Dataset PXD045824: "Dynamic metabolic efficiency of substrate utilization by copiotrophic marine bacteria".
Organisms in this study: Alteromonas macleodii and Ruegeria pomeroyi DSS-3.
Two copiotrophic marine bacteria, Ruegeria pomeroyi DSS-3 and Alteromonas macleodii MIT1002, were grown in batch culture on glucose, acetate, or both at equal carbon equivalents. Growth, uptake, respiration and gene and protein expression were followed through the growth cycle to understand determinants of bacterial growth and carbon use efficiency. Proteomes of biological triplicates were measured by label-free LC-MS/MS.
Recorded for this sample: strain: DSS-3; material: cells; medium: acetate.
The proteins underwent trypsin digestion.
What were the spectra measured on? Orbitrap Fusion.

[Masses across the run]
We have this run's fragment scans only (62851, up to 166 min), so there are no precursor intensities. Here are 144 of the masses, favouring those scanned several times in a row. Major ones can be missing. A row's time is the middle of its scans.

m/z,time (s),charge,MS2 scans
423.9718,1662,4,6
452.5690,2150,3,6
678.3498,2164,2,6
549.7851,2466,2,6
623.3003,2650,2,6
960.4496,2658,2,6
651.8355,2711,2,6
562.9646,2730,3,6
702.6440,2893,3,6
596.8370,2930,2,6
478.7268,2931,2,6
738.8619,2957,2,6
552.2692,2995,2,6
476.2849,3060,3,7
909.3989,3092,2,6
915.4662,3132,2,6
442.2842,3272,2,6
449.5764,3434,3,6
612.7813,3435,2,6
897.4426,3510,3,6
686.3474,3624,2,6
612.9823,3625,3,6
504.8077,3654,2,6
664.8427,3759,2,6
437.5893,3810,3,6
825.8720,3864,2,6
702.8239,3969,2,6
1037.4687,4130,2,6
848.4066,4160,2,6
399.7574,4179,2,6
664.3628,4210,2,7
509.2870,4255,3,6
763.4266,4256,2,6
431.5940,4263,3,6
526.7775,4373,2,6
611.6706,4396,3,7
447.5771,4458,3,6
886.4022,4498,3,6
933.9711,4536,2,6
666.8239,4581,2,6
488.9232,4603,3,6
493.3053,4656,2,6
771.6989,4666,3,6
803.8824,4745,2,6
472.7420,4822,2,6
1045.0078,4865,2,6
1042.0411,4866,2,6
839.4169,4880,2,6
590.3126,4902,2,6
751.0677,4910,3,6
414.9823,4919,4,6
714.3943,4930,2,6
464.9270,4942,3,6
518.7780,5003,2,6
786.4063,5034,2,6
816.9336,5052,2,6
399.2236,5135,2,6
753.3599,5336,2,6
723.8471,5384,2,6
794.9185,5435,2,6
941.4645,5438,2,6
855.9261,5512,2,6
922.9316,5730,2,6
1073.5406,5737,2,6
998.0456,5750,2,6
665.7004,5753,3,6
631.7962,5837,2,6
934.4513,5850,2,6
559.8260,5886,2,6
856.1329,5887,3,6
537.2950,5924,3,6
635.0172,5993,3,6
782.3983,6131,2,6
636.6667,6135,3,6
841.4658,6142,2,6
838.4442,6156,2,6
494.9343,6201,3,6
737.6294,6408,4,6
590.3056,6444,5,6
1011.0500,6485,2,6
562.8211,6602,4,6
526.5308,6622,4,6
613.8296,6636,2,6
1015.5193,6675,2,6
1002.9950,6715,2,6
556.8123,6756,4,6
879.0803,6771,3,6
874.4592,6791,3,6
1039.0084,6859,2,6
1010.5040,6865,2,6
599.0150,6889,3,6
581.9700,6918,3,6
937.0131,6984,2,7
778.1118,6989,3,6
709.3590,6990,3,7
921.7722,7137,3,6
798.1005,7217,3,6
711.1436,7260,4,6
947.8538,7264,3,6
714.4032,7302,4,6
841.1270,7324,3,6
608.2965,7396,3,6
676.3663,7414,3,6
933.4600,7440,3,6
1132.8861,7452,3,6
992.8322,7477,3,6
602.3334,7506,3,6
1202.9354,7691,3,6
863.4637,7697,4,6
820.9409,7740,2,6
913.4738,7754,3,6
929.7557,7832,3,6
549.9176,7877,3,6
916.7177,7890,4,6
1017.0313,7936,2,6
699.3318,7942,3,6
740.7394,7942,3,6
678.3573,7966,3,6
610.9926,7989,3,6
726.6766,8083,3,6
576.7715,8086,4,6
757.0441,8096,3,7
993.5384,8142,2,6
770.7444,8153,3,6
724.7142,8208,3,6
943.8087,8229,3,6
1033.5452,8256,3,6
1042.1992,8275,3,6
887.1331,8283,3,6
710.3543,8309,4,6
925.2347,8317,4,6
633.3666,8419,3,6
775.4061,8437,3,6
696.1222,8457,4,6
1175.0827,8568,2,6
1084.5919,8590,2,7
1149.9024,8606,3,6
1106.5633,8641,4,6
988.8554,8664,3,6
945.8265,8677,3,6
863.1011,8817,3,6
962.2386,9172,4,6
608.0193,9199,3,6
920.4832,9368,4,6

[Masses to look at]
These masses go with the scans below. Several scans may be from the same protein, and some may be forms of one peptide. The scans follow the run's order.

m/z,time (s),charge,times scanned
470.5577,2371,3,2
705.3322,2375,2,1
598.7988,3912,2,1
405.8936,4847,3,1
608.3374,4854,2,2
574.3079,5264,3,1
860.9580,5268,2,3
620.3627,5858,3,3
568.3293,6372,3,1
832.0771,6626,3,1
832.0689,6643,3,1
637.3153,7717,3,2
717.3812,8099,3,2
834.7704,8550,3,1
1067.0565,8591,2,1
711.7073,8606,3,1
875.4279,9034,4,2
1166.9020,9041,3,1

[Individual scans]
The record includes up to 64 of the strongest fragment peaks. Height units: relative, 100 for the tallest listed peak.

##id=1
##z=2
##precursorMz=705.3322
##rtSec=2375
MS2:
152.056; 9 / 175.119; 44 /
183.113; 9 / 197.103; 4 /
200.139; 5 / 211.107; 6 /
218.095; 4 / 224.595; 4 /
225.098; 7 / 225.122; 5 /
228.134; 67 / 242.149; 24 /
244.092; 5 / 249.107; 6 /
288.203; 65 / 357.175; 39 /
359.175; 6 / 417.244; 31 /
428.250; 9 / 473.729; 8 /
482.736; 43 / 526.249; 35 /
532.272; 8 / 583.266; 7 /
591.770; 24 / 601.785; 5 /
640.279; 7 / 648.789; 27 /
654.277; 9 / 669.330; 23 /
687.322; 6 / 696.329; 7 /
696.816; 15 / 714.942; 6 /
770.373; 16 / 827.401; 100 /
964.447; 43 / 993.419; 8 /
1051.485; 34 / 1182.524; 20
Assignments: 175.119 = y1; 288.203 = y2; 417.244 = y3; 532.272 = y4; 669.330 = y5; 770.373 = y6; 827.401 = y7; 482.736 = y8^2; 1051.485 = y9; 526.249 = y9^2; 1182.524 = y10; 591.770 = y10^2; 648.789 = y11^2; 228.134 = b2; 359.175 = b3; 583.266 = b5; 640.279 = b6; 993.419 = b9; 473.729 = y8-H2O^2; 211.107 = b2-NH3; 200.139 = a2; 696.329 = precursor-H2O^2; 696.816 = precursor-NH3^2; 197.103 = internal-SH-CO; 225.098 = internal-SH
Candidate: LNMSHGTHDEIR 99%
From: Pyruvate kinase (pyk, Q5LMG3)

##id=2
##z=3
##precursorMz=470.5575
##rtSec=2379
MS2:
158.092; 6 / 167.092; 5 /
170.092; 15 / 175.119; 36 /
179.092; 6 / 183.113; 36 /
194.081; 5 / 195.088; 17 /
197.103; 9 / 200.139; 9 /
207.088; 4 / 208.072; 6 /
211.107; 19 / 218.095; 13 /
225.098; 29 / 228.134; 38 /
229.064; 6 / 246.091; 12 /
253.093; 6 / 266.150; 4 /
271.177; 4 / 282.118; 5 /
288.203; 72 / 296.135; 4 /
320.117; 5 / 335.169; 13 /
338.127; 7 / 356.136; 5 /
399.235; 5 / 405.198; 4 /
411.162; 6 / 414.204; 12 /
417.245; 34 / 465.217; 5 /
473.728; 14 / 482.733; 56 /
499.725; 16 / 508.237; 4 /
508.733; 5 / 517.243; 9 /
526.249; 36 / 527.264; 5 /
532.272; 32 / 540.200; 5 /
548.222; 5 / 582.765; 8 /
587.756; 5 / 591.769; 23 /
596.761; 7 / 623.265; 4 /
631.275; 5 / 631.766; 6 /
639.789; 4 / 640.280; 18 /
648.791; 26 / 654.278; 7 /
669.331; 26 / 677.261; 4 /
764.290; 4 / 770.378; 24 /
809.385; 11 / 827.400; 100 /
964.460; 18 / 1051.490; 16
Same neutral mass as scan 1, in a different charge state and at about the same time. The peaks in common include that scan's y5, y6, y7, y8^2, y9, y9^2, y10^2 and y11^2.
Assignments: 175.119 = y1; 288.203 = y2; 417.245 = y3; 532.272 = y4; 669.331 = y5; 335.169 = y5^2; 770.378 = y6; 827.400 = y7; 414.204 = y7^2; 964.460 = y8; 482.733 = y8^2; 1051.490 = y9; 526.249 = y9^2; 591.769 = y10^2; 648.791 = y11^2; 228.134 = b2; 158.092 = y1-NH3; 271.177 = y2-NH3; 399.235 = y3-H2O; 809.385 = y7-H2O; 405.198 = y7-H2O^2; 473.728 = y8-H2O^2; 517.243 = y9-H2O^2; 582.765 = y10-H2O^2; 639.789 = y11-H2O^2; 211.107 = b2-NH3; 623.265 = b6-NH3; 200.139 = a2; 167.092 = internal-HG-CO; 195.088 = internal-HG; 197.103 = internal-SH-CO; 207.088 = internal-SH-H2O; 218.095 = internal-NM-CO; 225.098 = internal-SH; 246.091 = internal-NM; 253.093 = internal-HD; 282.118 = internal-SHG; 296.135 = internal-HGT; 338.127 = internal-MSH-H2O; 356.136 = internal-MSH; 411.162 = internal-GTHD
Candidate: LNMSHGTHDEIR 99%
From: Pyruvate kinase (pyk, Q5LMG3)

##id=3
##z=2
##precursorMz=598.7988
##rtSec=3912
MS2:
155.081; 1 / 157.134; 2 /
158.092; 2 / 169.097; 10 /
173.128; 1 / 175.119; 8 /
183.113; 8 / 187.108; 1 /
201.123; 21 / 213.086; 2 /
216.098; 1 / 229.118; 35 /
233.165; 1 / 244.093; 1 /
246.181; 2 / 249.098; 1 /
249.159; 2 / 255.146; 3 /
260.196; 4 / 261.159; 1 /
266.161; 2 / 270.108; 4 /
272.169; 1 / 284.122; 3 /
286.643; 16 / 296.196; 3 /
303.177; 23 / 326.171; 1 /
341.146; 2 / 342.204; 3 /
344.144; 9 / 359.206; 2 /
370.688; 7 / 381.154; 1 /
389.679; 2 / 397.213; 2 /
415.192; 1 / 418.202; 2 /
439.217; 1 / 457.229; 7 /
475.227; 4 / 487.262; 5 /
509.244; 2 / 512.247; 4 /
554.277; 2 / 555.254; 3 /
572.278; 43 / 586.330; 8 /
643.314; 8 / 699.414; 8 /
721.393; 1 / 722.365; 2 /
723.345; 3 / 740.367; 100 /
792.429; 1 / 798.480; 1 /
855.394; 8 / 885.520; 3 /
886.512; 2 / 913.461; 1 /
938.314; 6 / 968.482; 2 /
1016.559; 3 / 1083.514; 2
Assignments: 175.119 = y1; 303.177 = y3; 418.202 = y4; 475.227 = y5; 572.278 = y6; 286.643 = y6^2; 643.314 = y7; 740.367 = y8; 370.688 = y8^2; 855.394 = y9; 968.482 = y10; 1083.514 = y11; 229.118 = b2; 342.204 = b3; 457.229 = b4; 554.277 = b5; 722.365 = b7; 158.092 = y1-NH3; 555.254 = y6-NH3; 723.345 = y8-NH3; 439.217 = b4-H2O; 201.123 = a2; 155.081 = internal-PG; 169.097 = internal-PA; 213.086 = internal-DP; 244.093 = internal-GDA; 270.108 = internal-PGD; 284.122 = internal-DPA; 326.171 = internal-LDP; 341.146 = internal-APGD; 344.144 = internal-DLD
Candidate: LDLDPAPGDAGR 99%
From: Pyruvate kinase (pyk, Q5LMG3)

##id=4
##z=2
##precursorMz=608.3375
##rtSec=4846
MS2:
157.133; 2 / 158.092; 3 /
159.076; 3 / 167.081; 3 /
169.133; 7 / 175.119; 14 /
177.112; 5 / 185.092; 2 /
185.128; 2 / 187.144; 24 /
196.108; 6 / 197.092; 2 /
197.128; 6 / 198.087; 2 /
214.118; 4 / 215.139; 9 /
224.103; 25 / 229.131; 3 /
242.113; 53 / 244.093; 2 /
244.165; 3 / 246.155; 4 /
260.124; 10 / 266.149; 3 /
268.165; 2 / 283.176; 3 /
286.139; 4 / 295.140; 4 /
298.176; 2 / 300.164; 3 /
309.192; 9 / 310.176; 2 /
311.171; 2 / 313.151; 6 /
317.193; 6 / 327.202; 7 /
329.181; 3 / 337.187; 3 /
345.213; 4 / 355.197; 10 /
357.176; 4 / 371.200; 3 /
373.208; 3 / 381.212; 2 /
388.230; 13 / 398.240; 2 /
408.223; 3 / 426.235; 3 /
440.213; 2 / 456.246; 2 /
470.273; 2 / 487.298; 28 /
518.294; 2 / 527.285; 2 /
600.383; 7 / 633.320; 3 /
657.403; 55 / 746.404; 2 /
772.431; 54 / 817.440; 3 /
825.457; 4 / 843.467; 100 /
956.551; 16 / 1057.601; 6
Assignments: 175.119 = y1; 246.155 = y2; 317.193 = y3; 388.230 = y4; 487.298 = y5; 600.383 = y6; 657.403 = y7; 772.431 = y8; 843.467 = y9; 956.551 = y10; 1057.601 = y11; 159.076 = b2; 260.124 = b3; 373.208 = b4; 158.092 = y1-NH3; 229.131 = y2-NH3; 300.164 = y3-NH3; 371.200 = y4-NH3; 470.273 = y5-NH3; 825.457 = y9-H2O; 242.113 = b3-H2O; 355.197 = b4-H2O; 426.235 = b5-H2O; 345.213 = a4; 157.133 = internal-IA-CO; 185.128 = internal-IA; 187.144 = internal-TI-CO; 197.128 = internal-TI-H2O; 214.118 = internal-AAA; 215.139 = internal-TI; 244.093 = internal-ADG; 286.139 = internal-DGI; 357.176 = internal-IADG
Candidate: GTTIADGIVAAAR 99%
From: Pyruvate kinase (pyk, Q5LMG3)

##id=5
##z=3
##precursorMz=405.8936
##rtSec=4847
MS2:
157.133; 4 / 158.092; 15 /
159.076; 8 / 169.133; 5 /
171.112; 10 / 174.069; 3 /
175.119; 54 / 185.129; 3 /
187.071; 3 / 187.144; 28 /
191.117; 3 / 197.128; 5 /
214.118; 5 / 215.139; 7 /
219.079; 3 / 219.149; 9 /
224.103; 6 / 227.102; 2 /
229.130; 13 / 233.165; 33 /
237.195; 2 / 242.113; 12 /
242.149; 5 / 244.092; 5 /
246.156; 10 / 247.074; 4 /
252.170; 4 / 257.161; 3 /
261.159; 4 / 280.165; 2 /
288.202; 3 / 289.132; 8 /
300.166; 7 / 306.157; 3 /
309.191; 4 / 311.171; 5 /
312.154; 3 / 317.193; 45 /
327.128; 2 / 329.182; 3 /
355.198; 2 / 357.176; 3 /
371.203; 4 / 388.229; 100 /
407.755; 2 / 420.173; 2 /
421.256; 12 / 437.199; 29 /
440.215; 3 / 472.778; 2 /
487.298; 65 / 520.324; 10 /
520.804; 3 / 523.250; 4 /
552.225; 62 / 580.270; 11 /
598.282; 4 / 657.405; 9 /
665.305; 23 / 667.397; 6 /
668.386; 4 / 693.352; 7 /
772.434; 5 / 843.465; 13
Same neutral mass as scan 4, at another charge and at about the same time. Recurring here: scan 4's y1, y2, y3, y4, y5, y7, y8 and y9.
Assignments: 175.119 = y1; 246.156 = y2; 317.193 = y3; 388.229 = y4; 487.298 = y5; 657.405 = y7; 772.434 = y8; 843.465 = y9; 159.076 = b2; 158.092 = y1-NH3; 229.130 = y2-NH3; 300.166 = y3-NH3; 371.203 = y4-NH3; 242.113 = b3-H2O; 355.198 = b4-H2O; 598.282 = b7-H2O; 157.133 = internal-IA-CO; 171.112 = internal-GI; 185.129 = internal-IA; 187.071 = internal-AD; 187.144 = internal-TI-CO; 197.128 = internal-TI-H2O; 214.118 = internal-AAA; 215.139 = internal-TI; 242.149 = internal-VAA; 244.092 = internal-ADG; 357.176 = internal-IADG
Candidate: GTTIADGIVAAAR 99%
From: Pyruvate kinase (pyk, Q5LMG3)

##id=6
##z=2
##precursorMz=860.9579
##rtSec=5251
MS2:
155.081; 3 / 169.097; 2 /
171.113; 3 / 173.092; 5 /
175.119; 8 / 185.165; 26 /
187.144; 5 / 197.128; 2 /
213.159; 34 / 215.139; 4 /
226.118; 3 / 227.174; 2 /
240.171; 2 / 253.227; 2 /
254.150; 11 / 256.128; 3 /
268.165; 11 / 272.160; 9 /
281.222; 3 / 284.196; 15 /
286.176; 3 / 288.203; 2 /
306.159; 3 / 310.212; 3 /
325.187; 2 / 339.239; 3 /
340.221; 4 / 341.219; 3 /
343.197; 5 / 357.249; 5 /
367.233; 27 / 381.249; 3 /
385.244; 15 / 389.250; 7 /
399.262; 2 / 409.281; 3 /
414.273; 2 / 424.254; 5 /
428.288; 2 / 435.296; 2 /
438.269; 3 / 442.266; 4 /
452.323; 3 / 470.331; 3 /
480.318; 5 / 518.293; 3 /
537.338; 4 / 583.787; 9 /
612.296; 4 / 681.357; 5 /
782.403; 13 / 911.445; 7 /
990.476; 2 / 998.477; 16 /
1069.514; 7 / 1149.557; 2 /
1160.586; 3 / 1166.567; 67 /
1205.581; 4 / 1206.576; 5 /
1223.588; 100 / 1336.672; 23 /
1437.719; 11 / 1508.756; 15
Assignments: 175.119 = y1; 288.203 = y2; 389.250 = y3; 518.293 = y4; 681.357 = y5; 782.403 = y6; 911.445 = y7; 998.477 = y8; 1069.514 = y9; 1166.567 = y10; 583.787 = y10^2; 1223.588 = y11; 612.296 = y11^2; 1336.672 = y12; 1437.719 = y13; 1508.756 = y14; 213.159 = b2; 284.196 = b3; 385.244 = b4; 1205.581 = y11-H2O; 367.233 = b4-H2O; 480.318 = b5-H2O; 537.338 = b6-H2O; 185.165 = a2; 357.249 = a4; 155.081 = internal-GP; 169.097 = internal-PA; 171.113 = internal-VA; 173.092 = internal-AT; 187.144 = internal-TL-CO; 197.128 = internal-TL-H2O; 215.139 = internal-TL; 226.118 = internal-GPA; 254.150 = internal-VAT-H2O; 256.128 = internal-PAS; 268.165 = internal-LGP; 272.160 = internal-VAT; 286.176 = internal-ATL; 343.197 = internal-ATLG; 1206.576 = y11-H2O isotope
Candidate: IVATLGPASETYETIR 99%
From: Pyruvate kinase (pyk, Q5LMG3)

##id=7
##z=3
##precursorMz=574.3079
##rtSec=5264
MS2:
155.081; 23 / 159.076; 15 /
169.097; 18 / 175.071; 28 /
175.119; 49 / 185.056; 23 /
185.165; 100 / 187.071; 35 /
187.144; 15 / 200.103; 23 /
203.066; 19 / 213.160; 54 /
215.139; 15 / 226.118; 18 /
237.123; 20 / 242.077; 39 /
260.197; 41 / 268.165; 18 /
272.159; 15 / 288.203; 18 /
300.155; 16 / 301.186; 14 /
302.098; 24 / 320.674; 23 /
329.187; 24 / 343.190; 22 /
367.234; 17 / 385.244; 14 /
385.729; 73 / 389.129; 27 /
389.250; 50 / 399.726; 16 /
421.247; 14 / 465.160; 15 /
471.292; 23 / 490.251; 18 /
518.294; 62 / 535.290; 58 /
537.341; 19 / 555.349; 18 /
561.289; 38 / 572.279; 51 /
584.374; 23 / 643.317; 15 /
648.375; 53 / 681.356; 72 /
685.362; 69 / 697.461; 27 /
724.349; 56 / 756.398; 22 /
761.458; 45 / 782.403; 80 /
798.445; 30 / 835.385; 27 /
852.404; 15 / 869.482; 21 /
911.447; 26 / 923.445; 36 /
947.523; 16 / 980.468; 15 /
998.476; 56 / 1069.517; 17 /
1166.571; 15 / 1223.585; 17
The same neutral mass as scan 6, in a different charge state and at about the same time. The peaks in common include scan 6's y4, y5, y6, y7, y8, y9, y10 and y11.
Assignments: 175.119 = y1; 288.203 = y2; 389.250 = y3; 518.294 = y4; 681.356 = y5; 782.403 = y6; 911.447 = y7; 998.476 = y8; 1069.517 = y9; 1166.571 = y10; 1223.585 = y11; 213.160 = b2; 385.244 = b4; 555.349 = b6; 980.468 = y8-H2O; 367.234 = b4-H2O; 537.341 = b6-H2O; 185.165 = a2; 226.118 = internal-GPA; 268.165 = internal-LGP; 272.159 = internal-VAT
Candidate: IVATLGPASETYETIR 99%
From: Pyruvate kinase (pyk, Q5LMG3)
Probable second peptide in the scan: GKRDDLIAQYADDLK/3 at m/z 574.30, with 260.197 = y2; 490.251 = y4; 561.289 = y5; 572.279 = b5; 685.362 = b6; 724.349 = y6; 798.445 = b7; 852.404 = y7; 869.482 = b8; 923.445 = y8

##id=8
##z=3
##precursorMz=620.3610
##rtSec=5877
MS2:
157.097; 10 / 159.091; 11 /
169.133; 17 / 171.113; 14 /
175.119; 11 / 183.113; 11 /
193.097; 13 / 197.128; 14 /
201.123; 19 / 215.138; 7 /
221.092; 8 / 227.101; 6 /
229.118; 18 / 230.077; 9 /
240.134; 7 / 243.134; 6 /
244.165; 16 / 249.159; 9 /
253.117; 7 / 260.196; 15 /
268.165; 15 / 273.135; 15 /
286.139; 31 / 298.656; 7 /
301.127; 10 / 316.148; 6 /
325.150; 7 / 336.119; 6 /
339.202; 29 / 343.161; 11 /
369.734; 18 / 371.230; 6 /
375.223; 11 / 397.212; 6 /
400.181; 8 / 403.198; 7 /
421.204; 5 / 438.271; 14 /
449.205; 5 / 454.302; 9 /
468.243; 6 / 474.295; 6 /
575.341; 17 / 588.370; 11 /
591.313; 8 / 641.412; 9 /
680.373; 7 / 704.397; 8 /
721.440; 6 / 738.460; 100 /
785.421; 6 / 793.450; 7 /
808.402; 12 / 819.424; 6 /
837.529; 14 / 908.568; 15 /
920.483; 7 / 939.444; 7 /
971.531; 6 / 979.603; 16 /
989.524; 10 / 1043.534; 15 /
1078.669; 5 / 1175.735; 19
Assignments: 175.119 = y1; 641.412 = y5; 738.460 = y6; 369.734 = y6^2; 837.529 = y7; 908.568 = y8; 979.603 = y9; 1078.669 = y10; 588.370 = y11^2; 286.139 = b3; 343.161 = b4; 721.440 = y6-NH3; 325.150 = b4-H2O; 268.165 = internal-PVA; 339.202 = internal-PIQ; 438.271 = internal-PVAAV
Candidate: GDLGVELPVAAVPPIQKR 99%
From: Pyruvate kinase (pyk, Q5LMG3)

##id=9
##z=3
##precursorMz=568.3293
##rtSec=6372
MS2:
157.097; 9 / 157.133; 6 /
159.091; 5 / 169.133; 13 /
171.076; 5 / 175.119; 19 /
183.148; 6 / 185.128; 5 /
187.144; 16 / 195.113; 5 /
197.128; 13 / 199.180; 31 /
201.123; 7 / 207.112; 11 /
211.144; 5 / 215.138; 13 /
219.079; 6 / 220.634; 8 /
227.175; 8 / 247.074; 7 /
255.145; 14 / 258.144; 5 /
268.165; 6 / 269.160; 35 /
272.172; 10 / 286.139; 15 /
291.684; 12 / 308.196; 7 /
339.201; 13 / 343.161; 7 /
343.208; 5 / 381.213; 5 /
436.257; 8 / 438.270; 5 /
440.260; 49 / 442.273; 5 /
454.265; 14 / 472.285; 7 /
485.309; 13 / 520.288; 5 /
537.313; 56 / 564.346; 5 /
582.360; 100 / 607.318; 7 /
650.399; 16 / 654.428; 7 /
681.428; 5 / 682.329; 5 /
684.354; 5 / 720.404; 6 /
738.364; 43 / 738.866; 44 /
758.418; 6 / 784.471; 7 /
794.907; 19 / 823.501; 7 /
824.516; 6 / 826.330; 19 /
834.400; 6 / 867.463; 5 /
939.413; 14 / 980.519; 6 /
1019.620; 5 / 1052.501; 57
Compared with scan 8, the neutral mass is about 156.10 Da lighter. Recurring here: that scan's b3 and b4. Shifted by that mass, divided by the ion's charge: that scan's y5 to 485.309 (y4 here), y6 to 582.360 (y5 here), y6^2 to 291.684 (y5^2 here), y7 to 681.428 (y6 here), y9 to 823.501 (y8 here).
Assignments: 485.309 = y4; 582.360 = y5; 291.684 = y5^2; 681.428 = y6; 823.501 = y8; 1019.620 = y10; 286.139 = b3; 343.161 = b4; 684.354 = b7; 258.144 = a3
Candidate: GDLGVELPVAAVPPIQK 90%
From: Pyruvate kinase (pyk, Q5LMG3)

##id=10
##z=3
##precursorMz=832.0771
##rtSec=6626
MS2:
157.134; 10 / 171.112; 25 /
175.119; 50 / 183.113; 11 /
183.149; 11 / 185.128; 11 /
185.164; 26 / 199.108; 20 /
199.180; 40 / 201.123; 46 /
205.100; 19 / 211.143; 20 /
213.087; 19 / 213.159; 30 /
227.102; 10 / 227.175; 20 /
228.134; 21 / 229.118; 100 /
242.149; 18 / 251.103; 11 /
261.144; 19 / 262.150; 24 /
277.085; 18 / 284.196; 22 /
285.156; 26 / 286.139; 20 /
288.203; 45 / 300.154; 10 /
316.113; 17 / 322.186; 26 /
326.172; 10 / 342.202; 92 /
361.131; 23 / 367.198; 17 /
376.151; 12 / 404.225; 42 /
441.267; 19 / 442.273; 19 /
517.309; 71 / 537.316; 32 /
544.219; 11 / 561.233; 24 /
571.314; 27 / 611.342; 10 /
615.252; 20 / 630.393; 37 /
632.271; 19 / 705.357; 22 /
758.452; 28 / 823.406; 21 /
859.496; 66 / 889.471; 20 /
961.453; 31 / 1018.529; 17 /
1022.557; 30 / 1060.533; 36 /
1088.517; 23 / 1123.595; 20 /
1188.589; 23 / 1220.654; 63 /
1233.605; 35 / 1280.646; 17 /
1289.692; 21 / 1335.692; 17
Assignments: 175.119 = y1; 262.150 = y2; 404.225 = y4; 517.309 = y5; 630.393 = y6; 758.452 = y7; 859.496 = y8; 1022.557 = y9; 1123.595 = y10; 1220.654 = y11; 1335.692 = y12; 561.233 = b5; 632.271 = b6; 615.252 = b6-NH3; 205.100 = a2; 285.156 = internal-NVA; 300.154 = internal-AVE; 316.113 = internal-EAD
Candidate: TMDNVAVEVEADPTYTQIIAASR 99%
From: Pyruvate kinase (pyk, Q5LMG3)

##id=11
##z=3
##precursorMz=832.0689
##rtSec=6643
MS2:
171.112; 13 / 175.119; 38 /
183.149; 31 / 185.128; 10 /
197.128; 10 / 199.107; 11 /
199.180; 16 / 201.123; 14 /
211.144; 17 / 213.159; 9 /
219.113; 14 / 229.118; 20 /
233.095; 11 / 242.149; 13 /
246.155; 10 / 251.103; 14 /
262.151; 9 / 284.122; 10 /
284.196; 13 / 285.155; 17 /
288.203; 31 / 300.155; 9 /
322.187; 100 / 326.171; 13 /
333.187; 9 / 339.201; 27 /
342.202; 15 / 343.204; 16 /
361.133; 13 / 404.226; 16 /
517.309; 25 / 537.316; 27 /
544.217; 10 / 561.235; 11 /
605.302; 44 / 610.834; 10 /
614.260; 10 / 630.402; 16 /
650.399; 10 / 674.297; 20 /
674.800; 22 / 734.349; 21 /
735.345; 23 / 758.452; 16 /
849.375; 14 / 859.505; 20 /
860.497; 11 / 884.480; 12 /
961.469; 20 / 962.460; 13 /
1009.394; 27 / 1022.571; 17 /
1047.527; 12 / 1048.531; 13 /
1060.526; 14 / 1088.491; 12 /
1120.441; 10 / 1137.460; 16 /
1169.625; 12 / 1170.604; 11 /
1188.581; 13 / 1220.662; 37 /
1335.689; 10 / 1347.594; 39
Same precursor as scan 10 and at about the same time. Recurring here: that scan's y2, y4, y5, y7, y8, y9, y11 and y12.
Assignments: 175.119 = y1; 262.151 = y2; 333.187 = y3; 404.226 = y4; 517.309 = y5; 758.452 = y7; 859.505 = y8; 1022.571 = y9; 1220.662 = y11; 610.834 = y11^2; 1335.689 = y12; 233.095 = b2; 561.235 = b5; 1088.491 = b10; 1188.581 = y22-NH3^2; 614.260 = b6-H2O; 284.122 = internal-ADP; 285.155 = internal-NVA; 300.155 = internal-AVE
Candidate: TMDNVAVEVEADPTYTQIIAASR 90%
From: Pyruvate kinase (pyk, Q5LMG3)

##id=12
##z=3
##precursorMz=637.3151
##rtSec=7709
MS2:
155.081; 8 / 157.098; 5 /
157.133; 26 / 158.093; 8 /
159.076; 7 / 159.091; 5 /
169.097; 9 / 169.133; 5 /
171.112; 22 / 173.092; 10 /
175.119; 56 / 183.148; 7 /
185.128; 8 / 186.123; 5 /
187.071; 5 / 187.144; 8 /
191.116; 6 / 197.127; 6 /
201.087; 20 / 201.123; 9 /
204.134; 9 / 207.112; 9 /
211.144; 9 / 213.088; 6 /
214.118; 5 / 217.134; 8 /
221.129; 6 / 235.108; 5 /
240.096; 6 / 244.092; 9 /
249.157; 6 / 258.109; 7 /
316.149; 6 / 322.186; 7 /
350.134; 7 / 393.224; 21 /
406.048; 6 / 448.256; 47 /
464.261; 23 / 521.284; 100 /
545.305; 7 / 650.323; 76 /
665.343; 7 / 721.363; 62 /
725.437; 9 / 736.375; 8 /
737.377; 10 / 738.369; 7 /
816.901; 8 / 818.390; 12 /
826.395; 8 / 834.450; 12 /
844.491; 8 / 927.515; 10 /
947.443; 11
Assignments: 175.119 = y1; 322.186 = y2; 393.224 = y3; 464.261 = y4; 521.284 = y5; 650.323 = y6; 721.363 = y7; 834.450 = y8; 157.098 = b2; 818.390 = b8; 947.443 = b9; 158.093 = y1-NH3; 157.133 = internal-LA-CO; 159.076 = internal-GT; 173.092 = internal-EA-CO; 185.128 = internal-LA; 186.123 = internal-VN-CO; 187.071 = internal-EG; 201.087 = internal-EA; 214.118 = internal-VN; 240.096 = internal-AEG-H2O; 244.092 = internal-NE; 258.109 = internal-AEG
Candidate: VGTFVNEAEELAEGAAFR 99%
From: Pyruvate kinase (pyk, Q5LMG3)

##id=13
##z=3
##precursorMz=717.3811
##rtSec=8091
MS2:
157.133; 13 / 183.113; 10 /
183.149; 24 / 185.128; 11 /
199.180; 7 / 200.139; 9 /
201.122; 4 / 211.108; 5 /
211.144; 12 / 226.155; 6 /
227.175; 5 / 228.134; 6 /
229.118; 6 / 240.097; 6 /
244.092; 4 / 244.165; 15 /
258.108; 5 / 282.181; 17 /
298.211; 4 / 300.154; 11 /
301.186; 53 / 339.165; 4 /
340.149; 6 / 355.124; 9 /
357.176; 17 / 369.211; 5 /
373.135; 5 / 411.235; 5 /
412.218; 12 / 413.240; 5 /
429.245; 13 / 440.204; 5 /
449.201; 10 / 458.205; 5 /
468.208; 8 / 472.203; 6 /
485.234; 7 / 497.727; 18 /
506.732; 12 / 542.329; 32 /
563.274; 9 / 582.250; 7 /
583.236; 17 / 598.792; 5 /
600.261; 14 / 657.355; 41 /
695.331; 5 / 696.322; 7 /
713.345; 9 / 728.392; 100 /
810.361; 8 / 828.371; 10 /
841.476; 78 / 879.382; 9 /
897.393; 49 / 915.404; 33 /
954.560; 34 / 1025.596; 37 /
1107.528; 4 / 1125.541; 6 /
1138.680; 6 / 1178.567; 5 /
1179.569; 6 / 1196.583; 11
Assignments: 244.165 = y2; 301.186 = y3; 429.245 = y4; 542.329 = y5; 657.355 = y6; 728.392 = y7; 841.476 = y8; 954.560 = y9; 1025.596 = y10; 1138.680 = y11; 228.134 = b2; 357.176 = b3; 485.234 = b4; 600.261 = b5; 713.345 = b6; 828.371 = b7; 915.404 = b8; 1125.541 = b10; 1196.583 = b11; 226.155 = y2-H2O; 411.235 = y4-H2O; 412.218 = y4-NH3; 211.108 = b2-NH3; 339.165 = b3-H2O; 340.149 = b3-NH3; 468.208 = b4-NH3; 582.250 = b5-H2O; 583.236 = b5-NH3; 695.331 = b6-H2O; 696.322 = b6-NH3; 810.361 = b7-H2O; 897.393 = b8-H2O; 1107.528 = b10-H2O; 1178.567 = b11-H2O; 200.139 = a2; 157.133 = internal-IA-CO; 183.149 = internal-PI-CO; 185.128 = internal-IA; 199.180 = internal-IL-CO; 201.122 = internal-VE-CO; 211.144 = internal-PI; 227.175 = internal-IL; 229.118 = internal-VE; 240.097 = internal-EQ-H2O; 244.092 = internal-QD; 258.108 = internal-EQ; 282.181 = internal-PIA; 298.211 = internal-IAI; 300.154 = internal-LAD; 355.124 = internal-EQD-H2O; 369.211 = internal-SPIA; 373.135 = internal-EQD; 413.240 = internal-ILAD; 472.203 = internal-VEQD; 1179.569 = b11-H2O isotope
Candidate: QVEQDLDSPIAILADLQGPK 99%
From: Pyruvate kinase (pyk, Q5LMG3)

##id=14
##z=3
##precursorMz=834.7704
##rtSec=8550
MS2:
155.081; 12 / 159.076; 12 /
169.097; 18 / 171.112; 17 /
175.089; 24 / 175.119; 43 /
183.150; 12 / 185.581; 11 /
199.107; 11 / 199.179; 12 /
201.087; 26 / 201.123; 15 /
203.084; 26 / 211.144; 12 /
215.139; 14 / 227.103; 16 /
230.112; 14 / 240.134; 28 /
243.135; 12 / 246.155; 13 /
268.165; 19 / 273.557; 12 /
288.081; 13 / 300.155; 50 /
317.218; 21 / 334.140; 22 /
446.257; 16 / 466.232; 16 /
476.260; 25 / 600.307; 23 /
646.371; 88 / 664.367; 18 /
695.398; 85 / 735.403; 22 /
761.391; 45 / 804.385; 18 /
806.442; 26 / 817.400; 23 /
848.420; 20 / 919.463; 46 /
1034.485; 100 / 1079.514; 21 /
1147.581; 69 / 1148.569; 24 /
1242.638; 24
Assignments: 175.119 = y1; 246.155 = y2; 476.260 = y4; 646.371 = y6; 761.391 = y7; 848.420 = y8; 919.463 = y9; 1034.485 = y10; 1147.581 = y11; 243.135 = b2; 1242.638 = b12; 446.257 = b9-H2O^2; 215.139 = a2; 159.076 = internal-AS; 169.097 = internal-PA; 171.112 = internal-AV; 201.087 = internal-EA; 240.134 = internal-PAA; 300.155 = internal-AVE; 334.140 = internal-AFD
Candidate: IEKPAAVEAFDAILDASDGIMVAR 90%
From: Pyruvate kinase (pyk, Q5LMG3)

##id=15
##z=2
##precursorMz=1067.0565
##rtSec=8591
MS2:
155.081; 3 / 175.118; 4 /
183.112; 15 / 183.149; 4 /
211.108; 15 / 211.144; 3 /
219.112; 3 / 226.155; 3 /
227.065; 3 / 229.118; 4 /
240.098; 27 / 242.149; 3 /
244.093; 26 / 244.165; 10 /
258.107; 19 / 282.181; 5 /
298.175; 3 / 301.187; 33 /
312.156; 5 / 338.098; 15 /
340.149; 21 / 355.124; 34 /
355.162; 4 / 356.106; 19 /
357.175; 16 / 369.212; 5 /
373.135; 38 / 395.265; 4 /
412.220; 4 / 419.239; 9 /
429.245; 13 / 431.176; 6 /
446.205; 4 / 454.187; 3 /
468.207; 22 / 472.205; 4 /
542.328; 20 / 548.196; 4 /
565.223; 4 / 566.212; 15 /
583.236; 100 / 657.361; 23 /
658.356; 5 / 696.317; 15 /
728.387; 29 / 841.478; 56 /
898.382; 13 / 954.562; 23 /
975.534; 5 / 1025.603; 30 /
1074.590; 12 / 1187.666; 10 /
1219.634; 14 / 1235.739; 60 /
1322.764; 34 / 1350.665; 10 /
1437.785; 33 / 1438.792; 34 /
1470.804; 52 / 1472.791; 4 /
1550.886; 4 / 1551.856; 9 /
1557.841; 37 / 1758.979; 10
Against scan 13, the neutral mass is about 17.02 Da lighter. The peaks in common include that scan's y3, y4, y5, y6, y7, y8, y9 and y10. Shifted by that mass: scan 13's b2 to 211.108, b3 to 340.149, b4 to 468.207, b5 to 583.236, b6 to 696.317.
Assignments: 244.165 = y2; 301.187 = y3; 429.245 = y4; 542.328 = y5; 657.361 = y6; 728.387 = y7; 841.478 = y8; 954.562 = y9; 1025.603 = y10; 1235.739 = y12; 1322.764 = y13; 1437.785 = y14; 1550.886 = y15; 211.108 = b2; 340.149 = b3; 468.207 = b4; 583.236 = b5; 696.317 = b6; 898.382 = b8; 226.155 = y2-H2O; 412.220 = y4-NH3; 565.223 = b5-H2O; 566.212 = b5-NH3; 183.112 = a2; 312.156 = a3; 155.081 = internal-GP; 183.149 = internal-PI-CO; 211.144 = internal-PI; 229.118 = internal-VE; 240.098 = internal-EQ-H2O; 242.149 = internal-LQ; 244.093 = internal-QD; 258.107 = internal-EQ; 282.181 = internal-PIA; 298.175 = internal-SPI; 355.124 = internal-EQD-H2O; 357.175 = internal-VEQ; 369.212 = internal-SPIA; 373.135 = internal-EQD; 395.265 = internal-PIAI; 431.176 = internal-DLDS; 472.205 = internal-VEQD; 1438.792 = y14 isotope
Candidate: [Gln->pyro-Glu]-QVEQDLDSPIAILADLQGPK 99%
From: Pyruvate kinase (pyk, Q5LMG3)

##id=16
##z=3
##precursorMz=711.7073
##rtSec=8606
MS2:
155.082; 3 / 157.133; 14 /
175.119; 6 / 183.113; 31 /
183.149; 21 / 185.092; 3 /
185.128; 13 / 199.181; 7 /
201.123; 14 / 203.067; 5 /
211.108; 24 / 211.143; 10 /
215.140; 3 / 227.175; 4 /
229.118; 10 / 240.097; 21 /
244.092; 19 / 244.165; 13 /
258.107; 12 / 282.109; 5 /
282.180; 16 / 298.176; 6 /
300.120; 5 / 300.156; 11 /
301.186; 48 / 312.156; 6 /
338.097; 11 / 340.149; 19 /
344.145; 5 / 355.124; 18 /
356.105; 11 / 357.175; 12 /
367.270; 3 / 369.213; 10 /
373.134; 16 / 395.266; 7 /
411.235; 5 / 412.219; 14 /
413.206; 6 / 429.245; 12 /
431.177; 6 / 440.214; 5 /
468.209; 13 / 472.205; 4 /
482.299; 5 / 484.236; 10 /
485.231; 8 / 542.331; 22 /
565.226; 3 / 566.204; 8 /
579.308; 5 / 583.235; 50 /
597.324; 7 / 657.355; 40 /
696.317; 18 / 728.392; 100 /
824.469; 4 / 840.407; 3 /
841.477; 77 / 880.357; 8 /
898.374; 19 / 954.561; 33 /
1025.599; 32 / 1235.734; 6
Same neutral mass as scan 15, in a different charge state and at about the same time. The peaks in common include that scan's y4, y5, y6, y7, y8, y9, y10 and y12.
Assignments: 244.165 = y2; 301.186 = y3; 429.245 = y4; 542.331 = y5; 657.355 = y6; 728.392 = y7; 841.477 = y8; 954.561 = y9; 1025.599 = y10; 1235.734 = y12; 211.108 = b2; 340.149 = b3; 468.209 = b4; 583.235 = b5; 696.317 = b6; 898.374 = b8; 411.235 = y4-H2O; 412.219 = y4-NH3; 565.226 = b5-H2O; 566.204 = b5-NH3; 183.113 = a2; 312.156 = a3; 440.214 = a4; 155.082 = internal-GP; 157.133 = internal-IA-CO; 183.149 = internal-PI-CO; 185.092 = internal-SP; 185.128 = internal-IA; 199.181 = internal-IL-CO; 201.123 = internal-VE-CO; 203.067 = internal-DS; 211.143 = internal-PI; 227.175 = internal-IL; 229.118 = internal-VE; 240.097 = internal-EQ-H2O; 244.092 = internal-QD; 258.107 = internal-EQ; 282.109 = internal-DSP-H2O; 282.180 = internal-PIA; 298.176 = internal-SPI; 300.120 = internal-DSP; 300.156 = internal-LAD; 344.145 = internal-DLD; 355.124 = internal-EQD-H2O; 357.175 = internal-VEQ; 369.213 = internal-SPIA; 373.134 = internal-EQD; 395.266 = internal-PIAI; 431.177 = internal-DLDS; 472.205 = internal-VEQD
Candidate: [Gln->pyro-Glu]-QVEQDLDSPIAILADLQGPK 99%
From: Pyruvate kinase (pyk, Q5LMG3)

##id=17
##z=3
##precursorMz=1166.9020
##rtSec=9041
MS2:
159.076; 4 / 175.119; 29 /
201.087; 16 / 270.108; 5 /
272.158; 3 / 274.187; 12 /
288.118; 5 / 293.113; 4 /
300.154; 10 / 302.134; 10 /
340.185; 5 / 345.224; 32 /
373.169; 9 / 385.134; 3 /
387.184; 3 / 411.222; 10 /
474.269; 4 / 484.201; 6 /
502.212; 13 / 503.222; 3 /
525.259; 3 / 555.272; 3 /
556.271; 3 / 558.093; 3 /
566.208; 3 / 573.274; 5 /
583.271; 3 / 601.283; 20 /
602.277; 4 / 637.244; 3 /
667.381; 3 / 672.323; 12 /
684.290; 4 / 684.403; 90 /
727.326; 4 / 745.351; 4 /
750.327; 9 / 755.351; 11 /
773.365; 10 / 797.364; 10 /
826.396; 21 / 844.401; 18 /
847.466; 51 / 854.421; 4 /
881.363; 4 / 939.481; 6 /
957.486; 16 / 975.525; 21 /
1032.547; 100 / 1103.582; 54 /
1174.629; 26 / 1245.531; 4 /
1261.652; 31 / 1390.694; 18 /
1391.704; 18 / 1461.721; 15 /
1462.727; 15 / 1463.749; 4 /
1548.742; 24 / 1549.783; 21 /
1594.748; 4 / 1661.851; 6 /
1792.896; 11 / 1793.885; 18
Assignments: 175.119 = y1; 274.187 = y2; 345.224 = y3; 474.269 = y4; 684.403 = y6; 847.466 = y7; 975.525 = y8; 1032.547 = y9; 1103.582 = y10; 1174.629 = y11; 1261.652 = y12; 1390.694 = y13; 1461.721 = y14; 1661.851 = y16; 1792.896 = y17; 201.087 = b2; 300.154 = b3; 387.184 = b4; 502.212 = b5; 601.283 = b6; 672.323 = b7; 773.365 = b8; 844.401 = b9; 957.486 = b10; 667.381 = y6-NH3; 484.201 = b5-H2O; 583.271 = b6-H2O; 755.351 = b8-H2O; 826.396 = b9-H2O; 939.481 = b10-H2O; 272.158 = a3; 159.076 = internal-GT; 270.108 = internal-EGT-H2O; 288.118 = internal-EGT; 293.113 = internal-YE; 302.134 = internal-VSD; 340.185 = internal-PLE; 373.169 = internal-SDVA; 411.222 = internal-PLEA; 1391.704 = y13 isotope; 1462.727 = y14 isotope; 1793.885 = y17 isotope
Candidate: AEVSDVATAIYEGTDAIMLSAESAAGQYPLEAVR 99%
From: Pyruvate kinase (pyk, Q5LMG3)

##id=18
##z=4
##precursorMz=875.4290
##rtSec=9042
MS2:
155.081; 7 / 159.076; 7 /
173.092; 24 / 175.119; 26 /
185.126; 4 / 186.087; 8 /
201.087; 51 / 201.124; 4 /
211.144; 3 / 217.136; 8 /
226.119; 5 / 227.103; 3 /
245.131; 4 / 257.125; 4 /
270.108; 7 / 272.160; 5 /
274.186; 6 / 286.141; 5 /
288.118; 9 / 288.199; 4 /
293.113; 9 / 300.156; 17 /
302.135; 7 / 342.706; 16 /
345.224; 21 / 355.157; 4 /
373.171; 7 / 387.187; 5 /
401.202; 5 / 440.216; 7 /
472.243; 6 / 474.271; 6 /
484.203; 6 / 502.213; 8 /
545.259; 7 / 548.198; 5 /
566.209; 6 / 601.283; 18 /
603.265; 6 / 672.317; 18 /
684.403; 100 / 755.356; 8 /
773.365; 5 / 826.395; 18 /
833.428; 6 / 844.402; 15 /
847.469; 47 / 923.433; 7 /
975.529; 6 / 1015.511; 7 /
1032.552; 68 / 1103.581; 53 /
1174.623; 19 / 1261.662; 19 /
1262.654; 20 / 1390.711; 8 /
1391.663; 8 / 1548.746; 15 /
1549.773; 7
Same neutral mass as scan 17, in a different charge state and at about the same time. Recurring here: that scan's y6, y7, y8, y9, y10, y11, y12 and y13.
Assignments: 175.119 = y1; 274.186 = y2; 345.224 = y3; 474.271 = y4; 684.403 = y6; 342.706 = y6^2; 847.469 = y7; 975.529 = y8; 1032.552 = y9; 1103.581 = y10; 1174.623 = y11; 1261.662 = y12; 1390.711 = y13; 1548.746 = y15; 201.087 = b2; 300.156 = b3; 387.187 = b4; 502.213 = b5; 601.283 = b6; 672.317 = b7; 773.365 = b8; 844.402 = b9; 1015.511 = y9-NH3; 484.203 = b5-H2O; 755.356 = b8-H2O; 826.395 = b9-H2O; 173.092 = a2; 272.160 = a3; 159.076 = internal-GT; 185.126 = internal-AI; 186.087 = internal-GQ; 201.124 = internal-LS; 211.144 = internal-PL; 217.136 = internal-IM-CO; 245.131 = internal-IM; 257.125 = internal-AGQ; 270.108 = internal-EGT-H2O; 286.141 = internal-DVA; 288.118 = internal-EGT; 293.113 = internal-YE; 302.135 = internal-VSD; 373.171 = internal-SDVA; 401.202 = internal-VSDV
Candidate: AEVSDVATAIYEGTDAIMLSAESAAGQYPLEAVR 99%
From: Pyruvate kinase (pyk, Q5LMG3)

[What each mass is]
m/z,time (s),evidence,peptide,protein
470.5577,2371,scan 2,LNMSHGTHDEIR,pyk
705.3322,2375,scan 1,LNMSHGTHDEIR,pyk
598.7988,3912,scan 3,LDLDPAPGDAGR,pyk
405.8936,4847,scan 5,GTTIADGIVAAAR,pyk
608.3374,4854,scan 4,GTTIADGIVAAAR,pyk
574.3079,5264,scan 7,IVATLGPASETYETIR,pyk
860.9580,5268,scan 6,IVATLGPASETYETIR,pyk
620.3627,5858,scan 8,GDLGVELPVAAVPPIQKR,pyk
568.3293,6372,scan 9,GDLGVELPVAAVPPIQK,pyk
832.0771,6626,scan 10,TMDNVAVEVEADPTYTQIIAASR,pyk
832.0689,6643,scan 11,TMDNVAVEVEADPTYTQIIAASR,pyk
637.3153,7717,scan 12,VGTFVNEAEELAEGAAFR,pyk
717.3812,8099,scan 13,QVEQDLDSPIAILADLQGPK,pyk
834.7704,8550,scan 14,IEKPAAVEAFDAILDASDGIMVAR,pyk
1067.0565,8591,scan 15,[Gln->pyro-Glu]-QVEQDLDSPIAILADLQGPK,pyk
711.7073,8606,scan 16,[Gln->pyro-Glu]-QVEQDLDSPIAILADLQGPK,pyk
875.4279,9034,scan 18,AEVSDVATAIYEGTDAIMLSAESAAGQYPLEAVR,pyk
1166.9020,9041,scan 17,AEVSDVATAIYEGTDAIMLSAESAAGQYPLEAVR,pyk

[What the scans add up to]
- Scans 1, 2, 3, 4, 5, 6, 7, 8, 9, 10, 11, 12, 13, 14, 15, 16, 17 and 18: 11 peptides of Pyruvate kinase (pyk, Q5LMG3). These scans cover residues 9-24, 36-47, 55-74, 77-106, 218-259, 290-346 and 350-362 of its 481 residues.